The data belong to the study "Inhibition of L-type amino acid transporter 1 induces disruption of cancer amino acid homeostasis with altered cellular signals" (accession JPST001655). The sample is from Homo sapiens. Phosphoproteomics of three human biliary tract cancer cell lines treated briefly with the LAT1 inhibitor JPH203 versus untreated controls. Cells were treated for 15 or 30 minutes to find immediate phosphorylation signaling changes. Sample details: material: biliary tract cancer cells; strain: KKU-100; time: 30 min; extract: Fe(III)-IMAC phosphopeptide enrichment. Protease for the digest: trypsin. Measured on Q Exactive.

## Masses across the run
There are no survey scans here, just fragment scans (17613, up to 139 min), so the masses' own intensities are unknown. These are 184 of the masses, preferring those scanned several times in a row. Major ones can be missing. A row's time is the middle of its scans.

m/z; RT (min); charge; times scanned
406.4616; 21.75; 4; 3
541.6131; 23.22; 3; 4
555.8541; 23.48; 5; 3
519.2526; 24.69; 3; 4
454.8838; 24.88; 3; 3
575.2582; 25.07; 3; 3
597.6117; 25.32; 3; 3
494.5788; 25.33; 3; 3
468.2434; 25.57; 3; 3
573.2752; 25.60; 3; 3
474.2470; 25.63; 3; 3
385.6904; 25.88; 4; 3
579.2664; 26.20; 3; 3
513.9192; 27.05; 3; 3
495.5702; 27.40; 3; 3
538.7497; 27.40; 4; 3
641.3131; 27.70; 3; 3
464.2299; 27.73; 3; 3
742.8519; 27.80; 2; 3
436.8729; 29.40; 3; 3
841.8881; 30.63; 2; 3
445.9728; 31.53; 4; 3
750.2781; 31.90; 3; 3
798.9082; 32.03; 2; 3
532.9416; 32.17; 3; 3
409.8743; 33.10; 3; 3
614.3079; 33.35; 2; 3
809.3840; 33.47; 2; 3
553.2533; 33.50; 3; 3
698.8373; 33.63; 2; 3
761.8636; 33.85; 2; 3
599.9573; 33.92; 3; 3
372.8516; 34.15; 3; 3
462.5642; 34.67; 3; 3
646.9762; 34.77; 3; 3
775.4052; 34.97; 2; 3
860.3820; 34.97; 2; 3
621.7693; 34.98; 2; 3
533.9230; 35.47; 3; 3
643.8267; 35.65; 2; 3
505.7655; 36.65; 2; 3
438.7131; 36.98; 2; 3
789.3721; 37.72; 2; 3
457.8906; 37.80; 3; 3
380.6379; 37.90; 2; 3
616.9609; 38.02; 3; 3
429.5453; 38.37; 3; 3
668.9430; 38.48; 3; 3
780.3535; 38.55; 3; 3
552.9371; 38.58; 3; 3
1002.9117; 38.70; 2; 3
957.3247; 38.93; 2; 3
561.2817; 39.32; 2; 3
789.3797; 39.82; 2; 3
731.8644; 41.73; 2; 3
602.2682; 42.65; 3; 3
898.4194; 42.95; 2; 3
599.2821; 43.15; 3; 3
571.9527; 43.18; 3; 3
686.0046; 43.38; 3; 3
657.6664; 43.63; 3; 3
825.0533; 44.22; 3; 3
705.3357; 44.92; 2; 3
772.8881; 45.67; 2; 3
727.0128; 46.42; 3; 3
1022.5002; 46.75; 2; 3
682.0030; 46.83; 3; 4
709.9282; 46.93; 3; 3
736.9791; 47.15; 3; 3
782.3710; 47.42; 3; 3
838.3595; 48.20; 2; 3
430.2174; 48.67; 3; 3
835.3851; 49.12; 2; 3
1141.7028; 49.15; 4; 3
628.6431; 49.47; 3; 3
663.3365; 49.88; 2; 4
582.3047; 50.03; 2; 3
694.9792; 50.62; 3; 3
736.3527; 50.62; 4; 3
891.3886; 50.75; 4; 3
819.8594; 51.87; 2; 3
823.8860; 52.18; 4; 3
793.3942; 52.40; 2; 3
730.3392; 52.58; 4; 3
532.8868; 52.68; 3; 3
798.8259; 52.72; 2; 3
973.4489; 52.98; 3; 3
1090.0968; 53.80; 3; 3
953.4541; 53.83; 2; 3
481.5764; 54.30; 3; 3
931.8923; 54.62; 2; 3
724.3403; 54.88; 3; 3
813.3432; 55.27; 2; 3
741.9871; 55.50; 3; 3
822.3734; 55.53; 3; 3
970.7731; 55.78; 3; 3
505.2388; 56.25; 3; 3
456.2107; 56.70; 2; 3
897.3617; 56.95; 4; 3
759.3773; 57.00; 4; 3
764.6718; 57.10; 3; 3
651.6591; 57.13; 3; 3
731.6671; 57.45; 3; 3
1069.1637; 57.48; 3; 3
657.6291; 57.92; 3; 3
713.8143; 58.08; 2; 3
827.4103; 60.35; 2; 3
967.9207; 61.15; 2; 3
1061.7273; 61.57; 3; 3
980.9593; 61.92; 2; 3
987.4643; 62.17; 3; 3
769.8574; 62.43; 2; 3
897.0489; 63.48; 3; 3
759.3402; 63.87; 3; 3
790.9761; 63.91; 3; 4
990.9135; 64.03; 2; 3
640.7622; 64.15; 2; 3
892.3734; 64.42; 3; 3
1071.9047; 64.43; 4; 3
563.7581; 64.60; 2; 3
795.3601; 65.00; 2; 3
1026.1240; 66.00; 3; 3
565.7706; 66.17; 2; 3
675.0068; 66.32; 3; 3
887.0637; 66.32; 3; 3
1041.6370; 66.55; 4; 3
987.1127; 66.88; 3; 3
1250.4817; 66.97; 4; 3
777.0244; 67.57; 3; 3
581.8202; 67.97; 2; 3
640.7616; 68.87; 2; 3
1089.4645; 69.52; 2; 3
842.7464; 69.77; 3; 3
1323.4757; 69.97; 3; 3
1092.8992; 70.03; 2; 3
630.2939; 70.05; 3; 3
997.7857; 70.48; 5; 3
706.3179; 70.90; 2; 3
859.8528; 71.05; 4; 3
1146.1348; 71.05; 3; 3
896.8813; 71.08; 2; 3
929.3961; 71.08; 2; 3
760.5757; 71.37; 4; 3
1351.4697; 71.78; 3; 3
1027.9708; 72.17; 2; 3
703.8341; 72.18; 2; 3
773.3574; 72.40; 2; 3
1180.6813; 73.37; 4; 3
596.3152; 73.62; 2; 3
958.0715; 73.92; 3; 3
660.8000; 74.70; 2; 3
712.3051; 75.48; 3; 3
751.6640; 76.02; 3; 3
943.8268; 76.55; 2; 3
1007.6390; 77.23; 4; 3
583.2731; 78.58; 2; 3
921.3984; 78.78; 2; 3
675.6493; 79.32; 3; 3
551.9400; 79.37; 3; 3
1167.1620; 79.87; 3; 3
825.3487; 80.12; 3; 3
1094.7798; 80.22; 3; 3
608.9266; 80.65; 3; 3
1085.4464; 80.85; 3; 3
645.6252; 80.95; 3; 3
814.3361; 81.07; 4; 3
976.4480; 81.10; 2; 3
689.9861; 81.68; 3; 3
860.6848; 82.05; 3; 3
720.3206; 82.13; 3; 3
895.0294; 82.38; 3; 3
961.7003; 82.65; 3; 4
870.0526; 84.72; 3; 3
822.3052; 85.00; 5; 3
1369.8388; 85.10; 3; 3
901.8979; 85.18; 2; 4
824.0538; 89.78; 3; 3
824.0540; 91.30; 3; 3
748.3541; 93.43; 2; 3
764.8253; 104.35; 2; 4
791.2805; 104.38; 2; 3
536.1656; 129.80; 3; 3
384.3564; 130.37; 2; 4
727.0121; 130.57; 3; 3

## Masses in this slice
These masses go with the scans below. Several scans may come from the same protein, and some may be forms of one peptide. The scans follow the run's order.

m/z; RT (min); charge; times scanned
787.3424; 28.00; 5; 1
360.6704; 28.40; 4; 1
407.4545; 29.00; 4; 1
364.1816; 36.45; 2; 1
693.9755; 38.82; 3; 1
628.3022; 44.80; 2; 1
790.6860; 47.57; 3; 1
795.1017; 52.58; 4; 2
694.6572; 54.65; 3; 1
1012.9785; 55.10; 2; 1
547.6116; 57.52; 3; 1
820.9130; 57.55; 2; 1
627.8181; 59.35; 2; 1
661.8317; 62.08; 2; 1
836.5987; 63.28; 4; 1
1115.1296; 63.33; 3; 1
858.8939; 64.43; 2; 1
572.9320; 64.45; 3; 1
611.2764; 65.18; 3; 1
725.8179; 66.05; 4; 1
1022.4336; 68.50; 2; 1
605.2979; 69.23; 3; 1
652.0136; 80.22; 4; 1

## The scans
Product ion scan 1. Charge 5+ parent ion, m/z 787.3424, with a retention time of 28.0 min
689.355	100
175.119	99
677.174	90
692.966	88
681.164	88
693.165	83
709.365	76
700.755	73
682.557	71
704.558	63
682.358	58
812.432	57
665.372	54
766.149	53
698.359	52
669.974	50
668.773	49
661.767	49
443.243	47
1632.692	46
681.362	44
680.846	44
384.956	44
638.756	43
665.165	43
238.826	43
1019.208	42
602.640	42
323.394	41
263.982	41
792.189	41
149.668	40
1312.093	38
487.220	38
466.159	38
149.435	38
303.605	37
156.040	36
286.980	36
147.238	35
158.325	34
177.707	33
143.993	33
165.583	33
Ranking: not identified

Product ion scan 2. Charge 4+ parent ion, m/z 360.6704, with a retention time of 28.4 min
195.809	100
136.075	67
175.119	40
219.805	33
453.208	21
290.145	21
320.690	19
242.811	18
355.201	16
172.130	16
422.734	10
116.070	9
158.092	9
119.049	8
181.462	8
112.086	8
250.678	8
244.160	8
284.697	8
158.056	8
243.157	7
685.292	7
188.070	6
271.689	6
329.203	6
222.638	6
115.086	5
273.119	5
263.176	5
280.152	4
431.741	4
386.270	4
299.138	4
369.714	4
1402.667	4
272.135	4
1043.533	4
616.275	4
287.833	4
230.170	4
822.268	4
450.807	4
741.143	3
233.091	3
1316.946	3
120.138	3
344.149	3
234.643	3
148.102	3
Ranking:
- [+229.1629]-RRDS[+79.9663]YYDR (high, 98%)
Identified fragments: 112.086 = R-NH3 immonium, 136.075 = Y immonium, 158.092 = y1-NH3, 175.119 = y1, 181.462 = b2^3, 219.805 = b3^3, 230.170 = cleaved tag, 263.176 = b2-NH3^2, 271.689 = b2^2, 272.135 = y2-H2O, 273.119 = y2-NH3, 290.145 = y2, 320.690 = b3-NH3^2, 329.203 = b3^2, 386.270 = b1, 453.208 = y3, 616.275 = y4, 685.292 = y5-H3PO4

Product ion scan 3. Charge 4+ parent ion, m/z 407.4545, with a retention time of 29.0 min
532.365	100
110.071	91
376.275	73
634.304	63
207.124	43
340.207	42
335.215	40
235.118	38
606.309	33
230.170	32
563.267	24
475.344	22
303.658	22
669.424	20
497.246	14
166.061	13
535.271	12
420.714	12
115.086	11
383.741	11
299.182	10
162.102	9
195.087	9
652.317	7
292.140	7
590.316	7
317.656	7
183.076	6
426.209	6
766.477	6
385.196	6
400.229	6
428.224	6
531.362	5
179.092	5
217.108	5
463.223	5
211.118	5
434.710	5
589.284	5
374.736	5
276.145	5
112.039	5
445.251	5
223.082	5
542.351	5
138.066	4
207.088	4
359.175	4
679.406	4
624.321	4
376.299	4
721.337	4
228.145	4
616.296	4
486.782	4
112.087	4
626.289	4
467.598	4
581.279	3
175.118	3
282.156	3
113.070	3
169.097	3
Ranking:
- [+42.0106]-SAARES[+79.9663]HPHGVK[+229.1629] (high, 98%)
Identified fragments: 110.071 = H immonium, 112.087 = R-NH3 immonium, 183.076 = b2-H2O, 195.087 = internal-HG, 207.124 = internal-HP-CO, 228.145 = internal-AR, 230.170 = cleaved tag, 235.118 = internal-HP, 292.140 = internal-PHG, 299.182 = internal-AAR, 335.215 = y4^2, 376.275 = y1, 383.741 = y5^2, 400.229 = a4, 428.224 = b4, 475.344 = y2, 486.782 = y7-H3PO4^2, 532.365 = y3, 626.289 = b6-H3PO4, 669.424 = y4, 766.477 = y5

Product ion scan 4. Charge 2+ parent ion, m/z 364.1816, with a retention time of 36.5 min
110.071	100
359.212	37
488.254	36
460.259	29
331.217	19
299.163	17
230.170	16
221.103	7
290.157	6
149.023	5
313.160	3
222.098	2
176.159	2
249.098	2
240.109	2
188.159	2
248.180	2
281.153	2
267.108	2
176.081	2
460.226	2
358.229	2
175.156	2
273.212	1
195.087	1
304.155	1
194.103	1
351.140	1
Ranking: no reliable match

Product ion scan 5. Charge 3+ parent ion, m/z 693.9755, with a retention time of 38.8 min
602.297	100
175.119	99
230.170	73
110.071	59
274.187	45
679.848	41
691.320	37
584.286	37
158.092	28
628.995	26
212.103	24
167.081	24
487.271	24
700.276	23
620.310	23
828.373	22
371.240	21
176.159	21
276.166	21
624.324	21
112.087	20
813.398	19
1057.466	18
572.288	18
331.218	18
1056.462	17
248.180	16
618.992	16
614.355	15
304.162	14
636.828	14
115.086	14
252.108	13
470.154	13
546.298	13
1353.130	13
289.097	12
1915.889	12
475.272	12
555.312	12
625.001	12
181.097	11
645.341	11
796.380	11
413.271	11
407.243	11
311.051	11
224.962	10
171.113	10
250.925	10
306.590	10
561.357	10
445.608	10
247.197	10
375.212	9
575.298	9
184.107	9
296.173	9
Ranking:
- [+229.1629]-TSS[+79.9663]DPNLNNHC[+57.0215]QEVR (low, 60%)
- [+229.1629]-TS[+79.9663]SDPNLNNHC[+57.0215]QEVR (low, 40%)
These differ only in where the modification sits.
Identified fragments for the leading candidate: 110.071 = H immonium, 112.087 = R-NH3 immonium, 158.092 = y1-NH3, 175.119 = y1, 230.170 = cleaved tag, 274.187 = y2, 331.218 = b1, 487.271 = b3-H3PO4, 602.297 = b4-H3PO4, 691.320 = y5, 700.276 = b4, 813.398 = b6-H3PO4, 828.373 = y6, 1056.462 = y8, 1057.466 = y8 M+1

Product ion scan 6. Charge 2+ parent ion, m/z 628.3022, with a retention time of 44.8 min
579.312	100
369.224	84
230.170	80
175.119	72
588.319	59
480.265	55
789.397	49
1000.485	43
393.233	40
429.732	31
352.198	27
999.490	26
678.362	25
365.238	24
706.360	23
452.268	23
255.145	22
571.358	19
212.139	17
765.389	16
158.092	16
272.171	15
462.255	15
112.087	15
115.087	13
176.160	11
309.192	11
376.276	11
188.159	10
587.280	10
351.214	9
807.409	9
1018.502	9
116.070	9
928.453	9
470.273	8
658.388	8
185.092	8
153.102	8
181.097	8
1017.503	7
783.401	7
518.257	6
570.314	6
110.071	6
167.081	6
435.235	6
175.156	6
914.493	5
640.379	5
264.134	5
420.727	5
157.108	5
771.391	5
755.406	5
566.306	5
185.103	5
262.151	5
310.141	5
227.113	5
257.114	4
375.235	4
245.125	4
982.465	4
Ranking:
- [+229.1629]-YSPET[+79.9663]PPR (high, 99%)
Identified fragments: 112.087 = R-NH3 immonium, 157.108 = y1-H2O, 158.092 = y1-NH3, 167.081 = internal-SP-H2O, 175.119 = y1, 185.092 = internal-SP, 230.170 = cleaved tag, 255.145 = y2-NH3, 272.171 = y2, 351.214 = y3-H2O, 352.198 = y3-NH3, 365.238 = a1, 369.224 = y3, 393.233 = b1, 452.268 = a2, 462.255 = b2-H2O, 480.265 = b2, 579.312 = p-H3PO4^2, 678.362 = y6-H3PO4, 706.360 = b4, 765.389 = y7-H3PO4, 789.397 = b5-H3PO4

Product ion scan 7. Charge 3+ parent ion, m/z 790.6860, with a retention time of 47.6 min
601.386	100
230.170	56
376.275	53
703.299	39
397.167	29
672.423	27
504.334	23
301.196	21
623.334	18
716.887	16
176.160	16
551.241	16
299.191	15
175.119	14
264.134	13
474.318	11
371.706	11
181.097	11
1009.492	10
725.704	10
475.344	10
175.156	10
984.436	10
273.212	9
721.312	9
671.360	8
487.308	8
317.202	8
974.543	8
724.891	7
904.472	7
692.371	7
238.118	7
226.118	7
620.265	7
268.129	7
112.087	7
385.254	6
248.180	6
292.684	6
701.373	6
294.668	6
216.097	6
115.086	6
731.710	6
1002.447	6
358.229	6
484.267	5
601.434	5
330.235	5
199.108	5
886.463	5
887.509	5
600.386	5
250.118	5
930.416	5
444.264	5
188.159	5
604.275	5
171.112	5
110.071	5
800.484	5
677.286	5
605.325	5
Ranking:
- [+229.1629]-S[+79.9663]PGST[+79.9663]PTT[+79.9663]PTSSQAPQK[+229.1629] (low, 45%)
- [+229.1629]-S[+79.9663]PGS[+79.9663]TPTT[+79.9663]PTSSQAPQK[+229.1629] (very low, 30%)
- [+229.1629]-S[+79.9663]PGST[+79.9663]PT[+79.9663]TPTSSQAPQK[+229.1629] (very low, 5%)
- [+229.1629]-S[+79.9663]PGS[+79.9663]TPT[+79.9663]TPTSSQAPQK[+229.1629] (very low, 5%)
These differ only in where the modification sits.
Identified fragments for the leading candidate: 171.112 = internal-PT-CO, 181.097 = internal-PT-H2O, 199.108 = internal-PT, 216.097 = internal-SQ, 226.118 = internal-PQ, 230.170 = cleaved tag, 292.684 = y3-NH3^2, 301.196 = y3^2, 376.275 = y1, 397.167 = b1, 444.264 = y6^2, 487.308 = y2-NH3, 504.334 = y2, 551.241 = b3, 601.386 = y3, 620.265 = b4-H2O, 672.423 = y4, 721.312 = b5-H3PO4, 800.484 = y5, 887.509 = y6, 974.543 = y7

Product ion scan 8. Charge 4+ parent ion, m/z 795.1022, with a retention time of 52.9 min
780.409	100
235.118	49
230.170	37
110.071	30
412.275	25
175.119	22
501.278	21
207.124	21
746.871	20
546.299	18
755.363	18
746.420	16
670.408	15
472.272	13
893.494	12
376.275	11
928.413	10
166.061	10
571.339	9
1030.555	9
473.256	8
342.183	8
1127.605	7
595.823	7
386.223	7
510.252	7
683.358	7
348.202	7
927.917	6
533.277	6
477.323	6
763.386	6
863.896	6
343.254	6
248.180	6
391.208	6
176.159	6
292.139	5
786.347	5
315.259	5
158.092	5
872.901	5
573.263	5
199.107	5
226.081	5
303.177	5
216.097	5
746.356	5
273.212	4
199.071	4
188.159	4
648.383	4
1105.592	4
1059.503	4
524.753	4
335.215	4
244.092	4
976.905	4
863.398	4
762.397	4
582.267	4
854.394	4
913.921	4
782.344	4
Ranking:
- [+229.1629]-LS[+79.9663]PERSS[+79.9663]DSESNENEPHLPHGVSQR (low, 60%)
- [+229.1629]-LS[+79.9663]PERS[+79.9663]SDSESNENEPHLPHGVSQR (very low, 35%)
These differ only in where the modification sits.
Identified fragments for the leading candidate: 110.071 = H immonium, 158.092 = y1-NH3, 175.119 = y1, 207.124 = internal-PH-CO, 216.097 = internal-SQ, 226.081 = internal-NE-H2O, 230.170 = cleaved tag, 235.118 = internal-PH, 244.092 = internal-NE, 292.139 = internal-PHG, 303.177 = y2, 315.259 = a1, 342.183 = y6^2, 343.254 = b1, 348.202 = internal-PHL, 391.208 = internal-PHGV, 412.275 = b2-H3PO4, 510.252 = b2, 524.753 = b7-H3PO4^2, 546.299 = y5, 582.267 = b8-H3PO4^2, 683.358 = y6, 762.397 = y7-H2O, 763.386 = y7-NH3, 780.409 = y7, 893.494 = y8, 976.905 = b15-H3PO4^2, 1030.555 = y9, 1127.605 = y10

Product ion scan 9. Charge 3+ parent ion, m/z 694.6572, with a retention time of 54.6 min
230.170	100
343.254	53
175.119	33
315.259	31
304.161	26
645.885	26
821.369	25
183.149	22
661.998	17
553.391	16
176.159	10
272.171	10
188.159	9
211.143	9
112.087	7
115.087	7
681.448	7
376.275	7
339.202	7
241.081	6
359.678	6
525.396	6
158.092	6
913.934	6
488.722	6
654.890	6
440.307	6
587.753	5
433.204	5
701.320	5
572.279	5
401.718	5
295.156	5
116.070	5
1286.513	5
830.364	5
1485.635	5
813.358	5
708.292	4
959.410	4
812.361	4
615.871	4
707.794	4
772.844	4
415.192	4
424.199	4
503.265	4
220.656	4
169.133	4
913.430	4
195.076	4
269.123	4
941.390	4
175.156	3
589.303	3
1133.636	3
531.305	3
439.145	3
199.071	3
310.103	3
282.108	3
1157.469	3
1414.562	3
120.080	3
Ranking:
- [+229.1629]-LPLQES[+79.9663]EEEEREER (high, 99%)
Identified fragments: 112.087 = R-NH3 immonium, 158.092 = y1-NH3, 175.119 = y1, 183.149 = internal-PL-CO, 211.143 = internal-PL, 230.170 = cleaved tag, 295.156 = y4^2, 304.161 = y2, 315.259 = a1, 339.202 = internal-PLQ, 343.254 = b1, 359.678 = y5^2, 415.192 = y3-H2O, 424.199 = y6^2, 433.204 = y3, 440.307 = b2, 488.722 = y7^2, 525.396 = a3, 553.391 = b3, 572.279 = y4-NH3, 587.753 = y9-H3PO4^2, 589.303 = y4, 661.998 = p-H3PO4^3, 681.448 = b4, 701.320 = y5-NH3, 772.844 = y12-H3PO4^2, 821.369 = y13-H3PO4^2, 830.364 = y6-NH3, 959.410 = y7-NH3

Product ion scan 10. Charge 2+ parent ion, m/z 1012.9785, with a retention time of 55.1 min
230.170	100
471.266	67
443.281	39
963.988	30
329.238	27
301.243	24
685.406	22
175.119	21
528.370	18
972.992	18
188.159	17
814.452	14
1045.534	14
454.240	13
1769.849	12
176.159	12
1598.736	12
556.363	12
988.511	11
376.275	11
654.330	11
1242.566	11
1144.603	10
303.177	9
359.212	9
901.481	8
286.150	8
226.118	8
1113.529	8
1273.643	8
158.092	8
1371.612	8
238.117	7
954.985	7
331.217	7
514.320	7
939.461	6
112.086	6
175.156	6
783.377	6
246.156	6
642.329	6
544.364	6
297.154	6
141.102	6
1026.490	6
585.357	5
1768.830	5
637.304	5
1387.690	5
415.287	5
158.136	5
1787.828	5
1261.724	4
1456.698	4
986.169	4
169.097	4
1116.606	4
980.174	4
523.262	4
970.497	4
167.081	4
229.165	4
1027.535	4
Ranking:
- [+229.1629]-VNLEESSGVENS[+79.9663]PAGAR (high, 99%)
Identified fragments: 112.086 = R-NH3 immonium, 141.102 = internal-PA-CO, 158.092 = y1-NH3, 169.097 = internal-PA, 175.119 = y1, 226.118 = internal-PAG, 230.170 = cleaved tag, 246.156 = y2, 286.150 = y3-NH3, 297.154 = internal-PAGA, 301.243 = a1, 303.177 = y3, 329.238 = b1, 415.287 = a2, 443.281 = b2, 454.240 = y5-NH3, 471.266 = y5, 528.370 = a3, 556.363 = b3, 654.330 = y7-H3PO4, 685.406 = b4, 783.377 = y8-H3PO4, 814.452 = b5, 901.481 = b6, 939.461 = y10-H3PO4, 963.988 = p-H3PO4^2, 970.497 = b7-H2O, 988.511 = b7, 1026.490 = y11-H3PO4, 1045.534 = b8, 1113.529 = y12-H3PO4, 1116.606 = a9, 1144.603 = b9, 1242.566 = y13-H3PO4, 1273.643 = b10, 1371.612 = y14-H3PO4, 1387.690 = b11, 1456.698 = b12-H3PO4, 1598.736 = y16-H3PO4

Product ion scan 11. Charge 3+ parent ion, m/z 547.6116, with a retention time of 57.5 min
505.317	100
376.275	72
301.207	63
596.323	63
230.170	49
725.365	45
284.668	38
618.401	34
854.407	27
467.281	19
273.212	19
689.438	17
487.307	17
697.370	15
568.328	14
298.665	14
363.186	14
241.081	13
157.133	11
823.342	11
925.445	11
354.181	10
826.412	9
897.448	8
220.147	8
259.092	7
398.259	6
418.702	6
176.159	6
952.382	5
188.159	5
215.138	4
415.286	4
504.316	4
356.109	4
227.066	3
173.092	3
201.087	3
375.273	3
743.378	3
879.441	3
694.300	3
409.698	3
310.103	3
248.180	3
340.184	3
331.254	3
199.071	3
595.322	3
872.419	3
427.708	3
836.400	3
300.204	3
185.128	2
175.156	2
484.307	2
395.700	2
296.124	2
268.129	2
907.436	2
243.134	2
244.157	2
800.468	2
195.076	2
Ranking:
- [+229.1629]-APS[+79.9663]EEEALEK[+229.1629] (high, 99%)
Identified fragments: 157.133 = internal-AL-CO, 173.092 = internal-EA-CO, 185.128 = internal-AL, 201.087 = internal-EA, 215.138 = internal-LE-CO, 230.170 = cleaved tag, 241.081 = internal-EE-H2O, 243.134 = internal-LE, 244.157 = y2-H2O^2, 259.092 = internal-EE, 273.212 = a1, 301.207 = b1, 376.275 = y1, 398.259 = b2, 467.281 = b3-H3PO4, 487.307 = y2-H2O, 505.317 = y2, 596.323 = b4-H3PO4, 618.401 = y3, 689.438 = y4, 694.300 = b4, 725.365 = b5-H3PO4, 800.468 = y5-H2O, 823.342 = b5, 854.407 = b6-H3PO4, 925.445 = b7-H3PO4, 952.382 = b6

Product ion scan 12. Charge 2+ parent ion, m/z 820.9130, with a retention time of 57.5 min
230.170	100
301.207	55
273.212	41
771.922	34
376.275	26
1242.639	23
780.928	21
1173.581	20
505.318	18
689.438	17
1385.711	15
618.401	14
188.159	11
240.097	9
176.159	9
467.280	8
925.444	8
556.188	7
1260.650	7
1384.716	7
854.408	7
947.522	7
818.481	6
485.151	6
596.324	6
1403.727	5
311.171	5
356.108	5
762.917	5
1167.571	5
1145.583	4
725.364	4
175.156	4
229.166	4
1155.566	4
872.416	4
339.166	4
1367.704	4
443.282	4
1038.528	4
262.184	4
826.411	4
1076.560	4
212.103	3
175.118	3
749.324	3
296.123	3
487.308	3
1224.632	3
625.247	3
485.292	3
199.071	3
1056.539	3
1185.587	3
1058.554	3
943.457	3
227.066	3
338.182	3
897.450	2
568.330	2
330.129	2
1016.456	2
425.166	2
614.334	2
The same neutral mass as scan 11, in a different charge state and at about the same time. The peaks in common include that scan's b1, y1, y2, y3 and y4.
Ranking:
- [+229.1629]-APS[+79.9663]EEEALEK[+229.1629] (high, 99%)
Identified fragments: 230.170 = cleaved tag, 273.212 = a1, 301.207 = b1, 330.129 = internal-EEA, 376.275 = y1, 467.280 = b3-H3PO4, 487.308 = y2-H2O, 505.318 = y2, 596.324 = b4-H3PO4, 618.401 = y3, 689.438 = y4, 725.364 = b5-H3PO4, 771.922 = p-H3PO4^2, 818.481 = y5, 854.408 = b6-H3PO4, 925.444 = b7-H3PO4, 947.522 = y6, 1038.528 = b8-H3PO4, 1058.554 = y7-H2O, 1076.560 = y7, 1145.583 = y8-H3PO4, 1167.571 = b9-H3PO4, 1242.639 = y9-H3PO4

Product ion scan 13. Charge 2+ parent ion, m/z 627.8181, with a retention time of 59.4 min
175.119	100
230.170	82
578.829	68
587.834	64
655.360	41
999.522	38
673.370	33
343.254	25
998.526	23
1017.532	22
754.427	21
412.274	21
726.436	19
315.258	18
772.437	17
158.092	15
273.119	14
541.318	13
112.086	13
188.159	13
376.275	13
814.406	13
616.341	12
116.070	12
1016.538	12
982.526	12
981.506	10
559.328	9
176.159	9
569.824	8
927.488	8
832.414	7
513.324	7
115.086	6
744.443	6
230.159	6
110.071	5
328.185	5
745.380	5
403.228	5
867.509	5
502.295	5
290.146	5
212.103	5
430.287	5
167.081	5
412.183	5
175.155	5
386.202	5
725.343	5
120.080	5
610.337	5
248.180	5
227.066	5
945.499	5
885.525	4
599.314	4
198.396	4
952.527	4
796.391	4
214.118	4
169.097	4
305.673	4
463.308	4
Ranking:
- [+229.1629]-LS[+79.9663]ENVIDR (high, 99%)
Identified fragments: 112.086 = R-NH3 immonium, 158.092 = y1-NH3, 175.119 = y1, 214.118 = internal-NV, 230.170 = cleaved tag, 273.119 = y2-NH3, 290.146 = y2, 315.258 = a1, 328.185 = internal-VID, 343.254 = b1, 386.202 = y3-NH3, 403.228 = y3, 412.274 = b2-H3PO4, 502.295 = y4, 541.318 = b3-H3PO4, 578.829 = p-H3PO4^2, 599.314 = y5-NH3, 616.341 = y5, 655.360 = b4-H3PO4, 745.380 = y6, 754.427 = b5-H3PO4, 814.406 = y7-H3PO4, 867.509 = b6-H3PO4

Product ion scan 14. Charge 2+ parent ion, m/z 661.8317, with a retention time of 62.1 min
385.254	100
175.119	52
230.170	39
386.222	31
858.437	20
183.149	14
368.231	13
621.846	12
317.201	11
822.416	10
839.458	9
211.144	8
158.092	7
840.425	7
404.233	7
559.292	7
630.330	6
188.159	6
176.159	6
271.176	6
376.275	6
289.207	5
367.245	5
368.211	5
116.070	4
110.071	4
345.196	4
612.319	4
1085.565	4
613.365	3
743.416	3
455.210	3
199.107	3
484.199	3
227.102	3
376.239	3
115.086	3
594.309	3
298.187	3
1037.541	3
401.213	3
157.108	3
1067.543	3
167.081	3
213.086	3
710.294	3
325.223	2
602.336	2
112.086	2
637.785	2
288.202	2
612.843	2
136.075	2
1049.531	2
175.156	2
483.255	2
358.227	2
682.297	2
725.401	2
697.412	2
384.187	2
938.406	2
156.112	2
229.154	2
Ranking:
- [+229.1629]-SDLEPS[+79.9663]PLR (low, 40%)
Identified fragments: 112.086 = R-NH3 immonium, 157.108 = y1-H2O, 158.092 = y1-NH3, 175.119 = y1, 183.149 = internal-PL-CO, 199.107 = internal-EP-CO, 211.144 = internal-PL, 227.102 = internal-EP, 230.170 = cleaved tag, 271.176 = y2-NH3, 288.202 = y2, 289.207 = a1, 317.201 = b1, 367.245 = y3-H2O, 368.231 = y3-NH3, 385.254 = y3, 404.233 = a2, 455.210 = internal-DLEP, 612.843 = p-H3PO4^2, 840.425 = b6-H3PO4, 938.406 = b6

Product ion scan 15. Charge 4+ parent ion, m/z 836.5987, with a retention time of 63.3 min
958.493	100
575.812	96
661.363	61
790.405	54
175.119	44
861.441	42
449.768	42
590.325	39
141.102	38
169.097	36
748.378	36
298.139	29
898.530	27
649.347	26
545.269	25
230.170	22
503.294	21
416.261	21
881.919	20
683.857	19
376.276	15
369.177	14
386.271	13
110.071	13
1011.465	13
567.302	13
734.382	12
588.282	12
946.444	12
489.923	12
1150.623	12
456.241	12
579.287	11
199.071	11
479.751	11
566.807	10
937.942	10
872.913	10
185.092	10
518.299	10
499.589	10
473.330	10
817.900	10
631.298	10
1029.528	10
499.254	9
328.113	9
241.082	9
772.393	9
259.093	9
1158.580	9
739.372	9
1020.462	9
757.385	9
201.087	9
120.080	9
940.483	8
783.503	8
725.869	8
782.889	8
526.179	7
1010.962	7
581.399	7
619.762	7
Ranking:
- [+229.1629]-RVIGQDHDFS[+79.9663]ES[+79.9663]S[+79.9663]EEEAPAEASSGALR (high, 98%)
Identified fragments: 110.071 = H immonium, 120.080 = F immonium, 141.102 = internal-AP-CO, 169.097 = internal-AP, 175.119 = y1, 201.087 = internal-EA, 230.170 = cleaved tag, 241.082 = internal-EE-H2O, 259.093 = internal-EE, 298.139 = internal-EAP, 369.177 = internal-EAPA, 386.271 = b1, 416.261 = y4, 449.768 = b6^2, 479.751 = y10^2, 503.294 = y5, 518.299 = b7^2, 566.807 = b8-H2O^2, 567.302 = b8-NH3^2, 575.812 = b8^2, 581.399 = b3-NH3, 590.325 = y6, 649.347 = b9^2, 661.363 = y7, 683.857 = b10-H3PO4^2, 748.378 = b11-H3PO4^2, 772.393 = y8-H2O, 783.503 = b5, 790.405 = y8, 861.441 = y9, 898.530 = b6, 940.483 = y10-H2O, 958.493 = y10, 1029.528 = y11, 1150.623 = b8, 1158.580 = y12

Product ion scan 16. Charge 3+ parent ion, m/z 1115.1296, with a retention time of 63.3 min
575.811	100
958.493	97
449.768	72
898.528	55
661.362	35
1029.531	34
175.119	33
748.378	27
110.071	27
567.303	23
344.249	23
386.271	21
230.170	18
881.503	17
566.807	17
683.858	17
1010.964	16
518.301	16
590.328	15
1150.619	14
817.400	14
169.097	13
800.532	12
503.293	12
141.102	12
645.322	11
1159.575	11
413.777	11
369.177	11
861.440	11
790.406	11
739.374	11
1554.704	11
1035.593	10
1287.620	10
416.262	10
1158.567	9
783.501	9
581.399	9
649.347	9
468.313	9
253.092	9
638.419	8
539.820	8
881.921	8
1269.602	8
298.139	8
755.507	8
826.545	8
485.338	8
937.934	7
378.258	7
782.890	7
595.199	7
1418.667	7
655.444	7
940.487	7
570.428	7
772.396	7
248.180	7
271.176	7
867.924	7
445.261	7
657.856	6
Same neutral mass as scan 15, at another charge and at about the same time. Recurring here: that scan's y5, y6, y7, y8, y9, y10, y11 and y12.
Ranking:
- [+229.1629]-RVIGQDHDFS[+79.9663]ES[+79.9663]S[+79.9663]EEEAPAEASSGALR (high, 99%)
Identified fragments: 110.071 = H immonium, 141.102 = internal-AP-CO, 169.097 = internal-AP, 175.119 = y1, 230.170 = cleaved tag, 253.092 = internal-DH, 271.176 = y2-NH3, 298.139 = internal-EAP, 369.177 = internal-EAPA, 386.271 = b1, 416.262 = y4, 449.768 = b6^2, 468.313 = b2-NH3, 485.338 = b2, 503.293 = y5, 518.301 = b7^2, 566.807 = b8-H2O^2, 567.303 = b8-NH3^2, 570.428 = a3, 575.811 = b8^2, 581.399 = b3-NH3, 590.328 = y6, 638.419 = b4-NH3, 649.347 = b9^2, 655.444 = b4, 661.362 = y7, 683.858 = b10-H3PO4^2, 748.378 = b11-H3PO4^2, 755.507 = a5, 772.396 = y8-H2O, 783.501 = b5, 790.406 = y8, 861.440 = y9, 881.503 = b6-NH3, 898.528 = b6, 940.487 = y10-H2O, 958.493 = y10, 1029.531 = y11, 1035.593 = b7, 1150.619 = b8, 1158.567 = y12, 1159.575 = y12 M+1, 1269.602 = y13-H2O, 1287.620 = y13

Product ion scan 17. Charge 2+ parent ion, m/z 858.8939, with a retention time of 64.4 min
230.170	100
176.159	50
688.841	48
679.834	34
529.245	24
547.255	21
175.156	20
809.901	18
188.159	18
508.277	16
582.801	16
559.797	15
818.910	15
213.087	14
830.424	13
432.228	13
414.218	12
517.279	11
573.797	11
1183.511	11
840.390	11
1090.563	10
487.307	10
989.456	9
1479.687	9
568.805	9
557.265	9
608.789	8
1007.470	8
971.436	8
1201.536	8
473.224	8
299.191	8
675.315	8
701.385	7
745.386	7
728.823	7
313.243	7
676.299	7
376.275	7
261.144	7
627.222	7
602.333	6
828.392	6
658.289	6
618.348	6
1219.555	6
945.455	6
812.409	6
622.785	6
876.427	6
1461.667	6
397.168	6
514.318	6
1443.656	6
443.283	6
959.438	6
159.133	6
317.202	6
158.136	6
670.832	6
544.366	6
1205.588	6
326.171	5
Ranking:
- [+229.1629]-S[+79.9663]DDEK[+229.1629]MPDLE (high, 99%)
Identified fragments: 230.170 = cleaved tag, 261.144 = y2, 326.171 = internal-PDL, 397.168 = b1, 414.218 = b2-H3PO4, 473.224 = y4, 508.277 = b5-H3PO4^2, 529.245 = b3-H3PO4, 557.265 = b5^2, 573.797 = b6-H3PO4^2, 602.333 = internal-DEK[+229.1629], 618.348 = internal-EK[+229.1629]M, 622.785 = b6^2, 627.222 = b3, 658.289 = b4-H3PO4, 679.834 = b8-H3PO4^2, 701.385 = internal-K[+229.1629]MPD, 728.823 = b8^2, 809.901 = p-H3PO4^2, 1090.563 = y7, 1205.588 = y8

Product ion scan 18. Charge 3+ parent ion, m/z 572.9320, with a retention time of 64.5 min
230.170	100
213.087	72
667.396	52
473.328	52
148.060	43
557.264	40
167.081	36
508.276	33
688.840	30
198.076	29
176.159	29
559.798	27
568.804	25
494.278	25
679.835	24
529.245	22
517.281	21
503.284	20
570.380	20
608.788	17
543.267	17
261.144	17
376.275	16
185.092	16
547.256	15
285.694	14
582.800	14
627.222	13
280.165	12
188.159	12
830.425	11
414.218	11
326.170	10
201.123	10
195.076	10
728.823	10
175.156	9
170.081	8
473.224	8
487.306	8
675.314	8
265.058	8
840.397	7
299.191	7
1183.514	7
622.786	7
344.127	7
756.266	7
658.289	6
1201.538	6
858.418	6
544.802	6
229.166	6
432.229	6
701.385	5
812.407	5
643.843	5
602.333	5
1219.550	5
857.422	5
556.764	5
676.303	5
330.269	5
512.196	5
Same neutral mass as scan 17, in a different charge state and at about the same time. The peaks in common include scan 17's b3, b5^2, b6^2, b8^2, y2 and y4.
Ranking:
- [+229.1629]-S[+79.9663]DDEK[+229.1629]MPDLE (high, 99%)
Identified fragments: 148.060 = y1, 230.170 = cleaved tag, 261.144 = y2, 326.170 = internal-PDL, 344.127 = internal-MPD, 414.218 = b2-H3PO4, 473.224 = y4, 508.276 = b5-H3PO4^2, 512.196 = b2, 529.245 = b3-H3PO4, 557.264 = b5^2, 602.333 = internal-DEK[+229.1629], 622.786 = b6^2, 627.222 = b3, 658.289 = b4-H3PO4, 679.835 = b8-H3PO4^2, 701.385 = internal-K[+229.1629]MPD, 728.823 = b8^2, 756.266 = b4

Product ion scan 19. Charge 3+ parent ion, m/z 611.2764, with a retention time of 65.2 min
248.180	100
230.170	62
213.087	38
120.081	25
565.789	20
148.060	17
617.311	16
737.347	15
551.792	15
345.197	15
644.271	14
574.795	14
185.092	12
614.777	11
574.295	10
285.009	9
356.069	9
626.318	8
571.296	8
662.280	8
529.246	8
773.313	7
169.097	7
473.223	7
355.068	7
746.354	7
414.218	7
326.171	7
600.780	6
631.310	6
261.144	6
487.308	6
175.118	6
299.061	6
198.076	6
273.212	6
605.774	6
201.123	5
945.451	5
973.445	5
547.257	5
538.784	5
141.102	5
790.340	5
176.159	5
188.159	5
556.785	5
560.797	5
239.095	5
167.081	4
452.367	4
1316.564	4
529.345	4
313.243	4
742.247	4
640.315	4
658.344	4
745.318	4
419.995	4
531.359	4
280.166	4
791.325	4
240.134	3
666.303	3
Relative to scan 18, the neutral mass is about 115.03 Da heavier. Recurring here: scan 18's y1, y2 and y4. Shifted by that mass, divided by the ion's charge: scan 18's b3 to 742.247 (b4 here), b5^2 to 614.777 (b6^2 here).
Ranking:
- [+229.1629]-DS[+79.9663]DDEK[+229.1629]MPDLE (high, 99%)
Identified fragments: 148.060 = y1, 230.170 = cleaved tag, 261.144 = y2, 326.171 = internal-PDL, 345.197 = b1, 414.218 = b2-H3PO4, 473.223 = y4, 529.246 = b3-H3PO4, 565.789 = b6-H3PO4^2, 605.774 = b6-H2O^2, 614.777 = b6^2, 631.310 = b7-H3PO4^2, 644.271 = b4-H3PO4, 737.347 = b9-H3PO4^2, 742.247 = b4, 773.313 = b5-H3PO4

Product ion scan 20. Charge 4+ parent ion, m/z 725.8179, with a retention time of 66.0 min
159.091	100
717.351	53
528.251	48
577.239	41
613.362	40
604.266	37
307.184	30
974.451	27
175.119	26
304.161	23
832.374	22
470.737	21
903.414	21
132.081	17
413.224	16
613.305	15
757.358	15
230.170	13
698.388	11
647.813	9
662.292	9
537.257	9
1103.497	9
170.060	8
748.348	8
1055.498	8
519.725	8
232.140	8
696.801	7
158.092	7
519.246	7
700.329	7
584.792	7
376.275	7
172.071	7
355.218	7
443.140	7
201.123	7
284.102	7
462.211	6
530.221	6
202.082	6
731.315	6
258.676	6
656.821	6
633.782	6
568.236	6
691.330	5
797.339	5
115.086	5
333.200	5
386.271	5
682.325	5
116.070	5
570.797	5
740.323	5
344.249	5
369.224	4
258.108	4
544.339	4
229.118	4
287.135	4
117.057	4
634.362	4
Ranking:
- [+229.1629]-RSAS[+79.9663]PDDDLGSSNWEAADLGNEER (high, 98%)
Identified fragments: 158.092 = y1-NH3, 159.091 = W immonium, 172.071 = internal-GN, 175.119 = y1, 201.123 = internal-DL-CO, 202.082 = internal-SN, 229.118 = internal-DL, 230.170 = cleaved tag, 258.108 = internal-AAD, 287.135 = y2-NH3, 304.161 = y2, 307.184 = b4-H3PO4^2, 386.271 = b1, 413.224 = b6-H3PO4^2, 443.140 = internal-PDDD, 462.211 = b6^2, 470.737 = b7-H3PO4^2, 519.725 = b7^2, 528.251 = b8-H3PO4^2, 530.221 = y4-NH3, 544.339 = b3, 568.236 = b8-H2O^2, 577.239 = b8^2, 584.792 = b9-H3PO4^2, 604.266 = y5, 613.305 = b10-H3PO4^2, 613.362 = b4-H3PO4, 633.782 = b9^2, 656.821 = b11-H3PO4^2, 662.292 = b10^2, 696.801 = b11-H2O^2, 700.329 = y6-NH3, 717.351 = y6, 740.323 = b12-H2O^2, 757.358 = b13-H3PO4^2, 797.339 = b13-H2O^2, 832.374 = y7, 903.414 = y8, 974.451 = y9, 1055.498 = b8-H3PO4, 1103.497 = y10

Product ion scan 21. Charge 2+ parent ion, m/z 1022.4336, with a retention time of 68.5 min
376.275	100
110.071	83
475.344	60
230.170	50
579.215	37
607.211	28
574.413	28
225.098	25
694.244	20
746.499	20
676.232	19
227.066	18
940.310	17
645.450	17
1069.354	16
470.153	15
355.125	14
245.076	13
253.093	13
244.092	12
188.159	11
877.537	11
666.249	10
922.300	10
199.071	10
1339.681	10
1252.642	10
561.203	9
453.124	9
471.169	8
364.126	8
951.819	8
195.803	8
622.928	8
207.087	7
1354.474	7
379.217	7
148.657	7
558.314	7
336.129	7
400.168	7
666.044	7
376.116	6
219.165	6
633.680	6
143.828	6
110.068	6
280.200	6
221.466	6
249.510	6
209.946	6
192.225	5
Ranking:
- [+42.0106]-S[+79.9663]DQDHSMDEMTAVVK[+229.1629] (high, 99%)
Identified fragments: 110.071 = H immonium, 207.087 = internal-HS-H2O, 225.098 = internal-HS, 227.066 = b2-H3PO4, 230.170 = cleaved tag, 244.092 = internal-DQ, 245.076 = internal-DE, 253.093 = internal-DH, 355.125 = b3-H3PO4, 376.116 = internal-MDE, 376.275 = y1, 453.124 = b7-H2O^2, 470.153 = b4-H3PO4, 471.169 = internal-DHSM, 475.344 = y2, 574.413 = y3, 607.211 = b5-H3PO4, 645.450 = y4, 694.244 = b6-H3PO4, 746.499 = y5, 877.537 = y6, 940.310 = b8-H3PO4, 1069.354 = b9-H3PO4, 1252.642 = y9, 1339.681 = y10

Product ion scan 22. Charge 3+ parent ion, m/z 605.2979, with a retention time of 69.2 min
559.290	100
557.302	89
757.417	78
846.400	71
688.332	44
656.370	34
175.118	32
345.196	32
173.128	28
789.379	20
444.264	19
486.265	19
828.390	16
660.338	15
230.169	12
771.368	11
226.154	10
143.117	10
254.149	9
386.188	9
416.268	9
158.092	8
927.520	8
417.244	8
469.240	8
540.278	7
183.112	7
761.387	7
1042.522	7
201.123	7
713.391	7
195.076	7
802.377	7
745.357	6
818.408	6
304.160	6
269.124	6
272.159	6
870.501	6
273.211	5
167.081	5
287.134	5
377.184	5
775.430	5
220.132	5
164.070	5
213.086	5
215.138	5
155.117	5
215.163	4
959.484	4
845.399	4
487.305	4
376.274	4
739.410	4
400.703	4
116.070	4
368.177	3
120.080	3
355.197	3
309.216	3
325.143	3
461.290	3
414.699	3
Ranking:
- [+229.1629]-DVDETGITVAS[+79.9663]LER (high, 99%)
Identified fragments: 158.092 = y1-NH3, 173.128 = internal-TV-CO, 175.118 = y1, 183.112 = internal-TV-H2O, 201.123 = internal-TV, 215.138 = internal-IT, 230.169 = cleaved tag, 254.149 = internal-TGI-H2O, 272.159 = internal-TGI, 287.134 = y2-NH3, 304.160 = y2, 345.196 = b1, 416.268 = a2, 417.244 = y3, 444.264 = b2, 486.265 = y4-H3PO4, 557.302 = y5-H3PO4, 559.290 = b3, 656.370 = y6-H3PO4, 660.338 = a4, 688.332 = b4, 757.417 = y7-H3PO4, 761.387 = a5, 771.368 = b5-H2O, 789.379 = b5, 818.408 = a6, 828.390 = b6-H2O, 846.400 = b6, 870.501 = y8-H3PO4, 927.520 = y9-H3PO4, 959.484 = b7, 1042.522 = b8-H2O

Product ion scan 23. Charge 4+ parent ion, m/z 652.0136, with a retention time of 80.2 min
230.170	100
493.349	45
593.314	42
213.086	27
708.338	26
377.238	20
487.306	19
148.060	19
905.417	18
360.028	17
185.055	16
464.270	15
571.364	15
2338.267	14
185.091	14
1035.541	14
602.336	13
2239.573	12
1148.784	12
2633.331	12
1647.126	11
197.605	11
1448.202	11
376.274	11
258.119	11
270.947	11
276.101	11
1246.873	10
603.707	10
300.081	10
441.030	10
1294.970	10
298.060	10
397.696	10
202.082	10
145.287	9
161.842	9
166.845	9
Ranking:
- [+229.1629]-FSEDS[+79.9663]QDS[+79.9663]DDEK[+229.1629]MPDLE (fairly high, 90%)
Identified fragments: 148.060 = y1, 230.170 = cleaved tag, 377.238 = b1, 464.270 = b2, 593.314 = b3, 602.336 = internal-DEK[+229.1629], 708.338 = b4, 905.417 = b6-H3PO4

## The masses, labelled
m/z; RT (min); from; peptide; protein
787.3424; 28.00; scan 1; unknown; -
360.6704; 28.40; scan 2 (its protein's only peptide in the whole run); [+229.1629]-RRDS[+79.9663]YYDR; TRA2A (rests on one peptide)
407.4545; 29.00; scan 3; [+42.0106]-SAARES[+79.9663]HPHGVK[+229.1629]; SMAP
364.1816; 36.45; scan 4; unknown; -
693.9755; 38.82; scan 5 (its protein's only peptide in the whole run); [+229.1629]-TSS[+79.9663]DPNLNNHC[+57.0215]QEVR (site uncertain); MTMR4 (rests on one peptide)
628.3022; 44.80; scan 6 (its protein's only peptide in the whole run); [+229.1629]-YSPET[+79.9663]PPR; RGPD5 (or a close relative) (rests on one peptide)
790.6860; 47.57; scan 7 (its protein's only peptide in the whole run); [+229.1629]-S[+79.9663]PGST[+79.9663]PTT[+79.9663]PTSSQAPQK[+229.1629] (site uncertain); NUP214 (rests on one peptide)
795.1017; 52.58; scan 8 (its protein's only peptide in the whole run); [+229.1629]-LS[+79.9663]PERSS[+79.9663]DSESNENEPHLPHGVSQR (site uncertain); ELAC2 (rests on one peptide)
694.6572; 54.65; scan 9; [+229.1629]-LPLQES[+79.9663]EEEEREER; SP100
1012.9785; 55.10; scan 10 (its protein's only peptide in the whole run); [+229.1629]-VNLEESSGVENS[+79.9663]PAGAR; SCFD1 (rests on one peptide)
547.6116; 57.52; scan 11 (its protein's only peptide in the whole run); [+229.1629]-APS[+79.9663]EEEALEK[+229.1629]; DHX34 (rests on one peptide)
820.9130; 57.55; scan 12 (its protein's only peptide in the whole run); [+229.1629]-APS[+79.9663]EEEALEK[+229.1629]; DHX34 (rests on one peptide)
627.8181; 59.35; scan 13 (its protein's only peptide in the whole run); [+229.1629]-LS[+79.9663]ENVIDR; CHCHD3 (rests on one peptide)
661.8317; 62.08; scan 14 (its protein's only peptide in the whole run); [+229.1629]-SDLEPS[+79.9663]PLR (only a guess); MMP21, if the peptide is right (rests on one peptide)
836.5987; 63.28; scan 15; [+229.1629]-RVIGQDHDFS[+79.9663]ES[+79.9663]S[+79.9663]EEEAPAEASSGALR; SP100
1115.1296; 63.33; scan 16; [+229.1629]-RVIGQDHDFS[+79.9663]ES[+79.9663]S[+79.9663]EEEAPAEASSGALR; SP100
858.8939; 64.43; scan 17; [+229.1629]-S[+79.9663]DDEK[+229.1629]MPDLE; PTGES3
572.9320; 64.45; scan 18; [+229.1629]-S[+79.9663]DDEK[+229.1629]MPDLE; PTGES3
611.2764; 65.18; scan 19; [+229.1629]-DS[+79.9663]DDEK[+229.1629]MPDLE; PTGES3
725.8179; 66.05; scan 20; [+229.1629]-RSAS[+79.9663]PDDDLGSSNWEAADLGNEER; SMAP
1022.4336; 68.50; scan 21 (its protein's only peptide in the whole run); [+42.0106]-S[+79.9663]DQDHSMDEMTAVVK[+229.1629]; SP1 (rests on one peptide)
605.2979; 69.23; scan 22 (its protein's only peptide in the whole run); [+229.1629]-DVDETGITVAS[+79.9663]LER; ZC3H15 (rests on one peptide)
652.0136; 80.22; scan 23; [+229.1629]-FSEDS[+79.9663]QDS[+79.9663]DDEK[+229.1629]MPDLE; a variant or close relative of PTGES3

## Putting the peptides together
- Scans 3 and 20: 2 peptides of Small acidic protein (SMAP, O00193). These scans cover residues 2-37 of its 183 residues.
- Scans 9, 15 and 16: 2 peptides of Nuclear autoantigen Sp-100 (SP100, P23497). These scans cover residues 152-165 and 398-424 of its 879 residues.
- Scans 17, 18, 19 and 23: 3 peptides of Prostaglandin E synthase 3 (PTGES3, Q15185) or of its close relatives.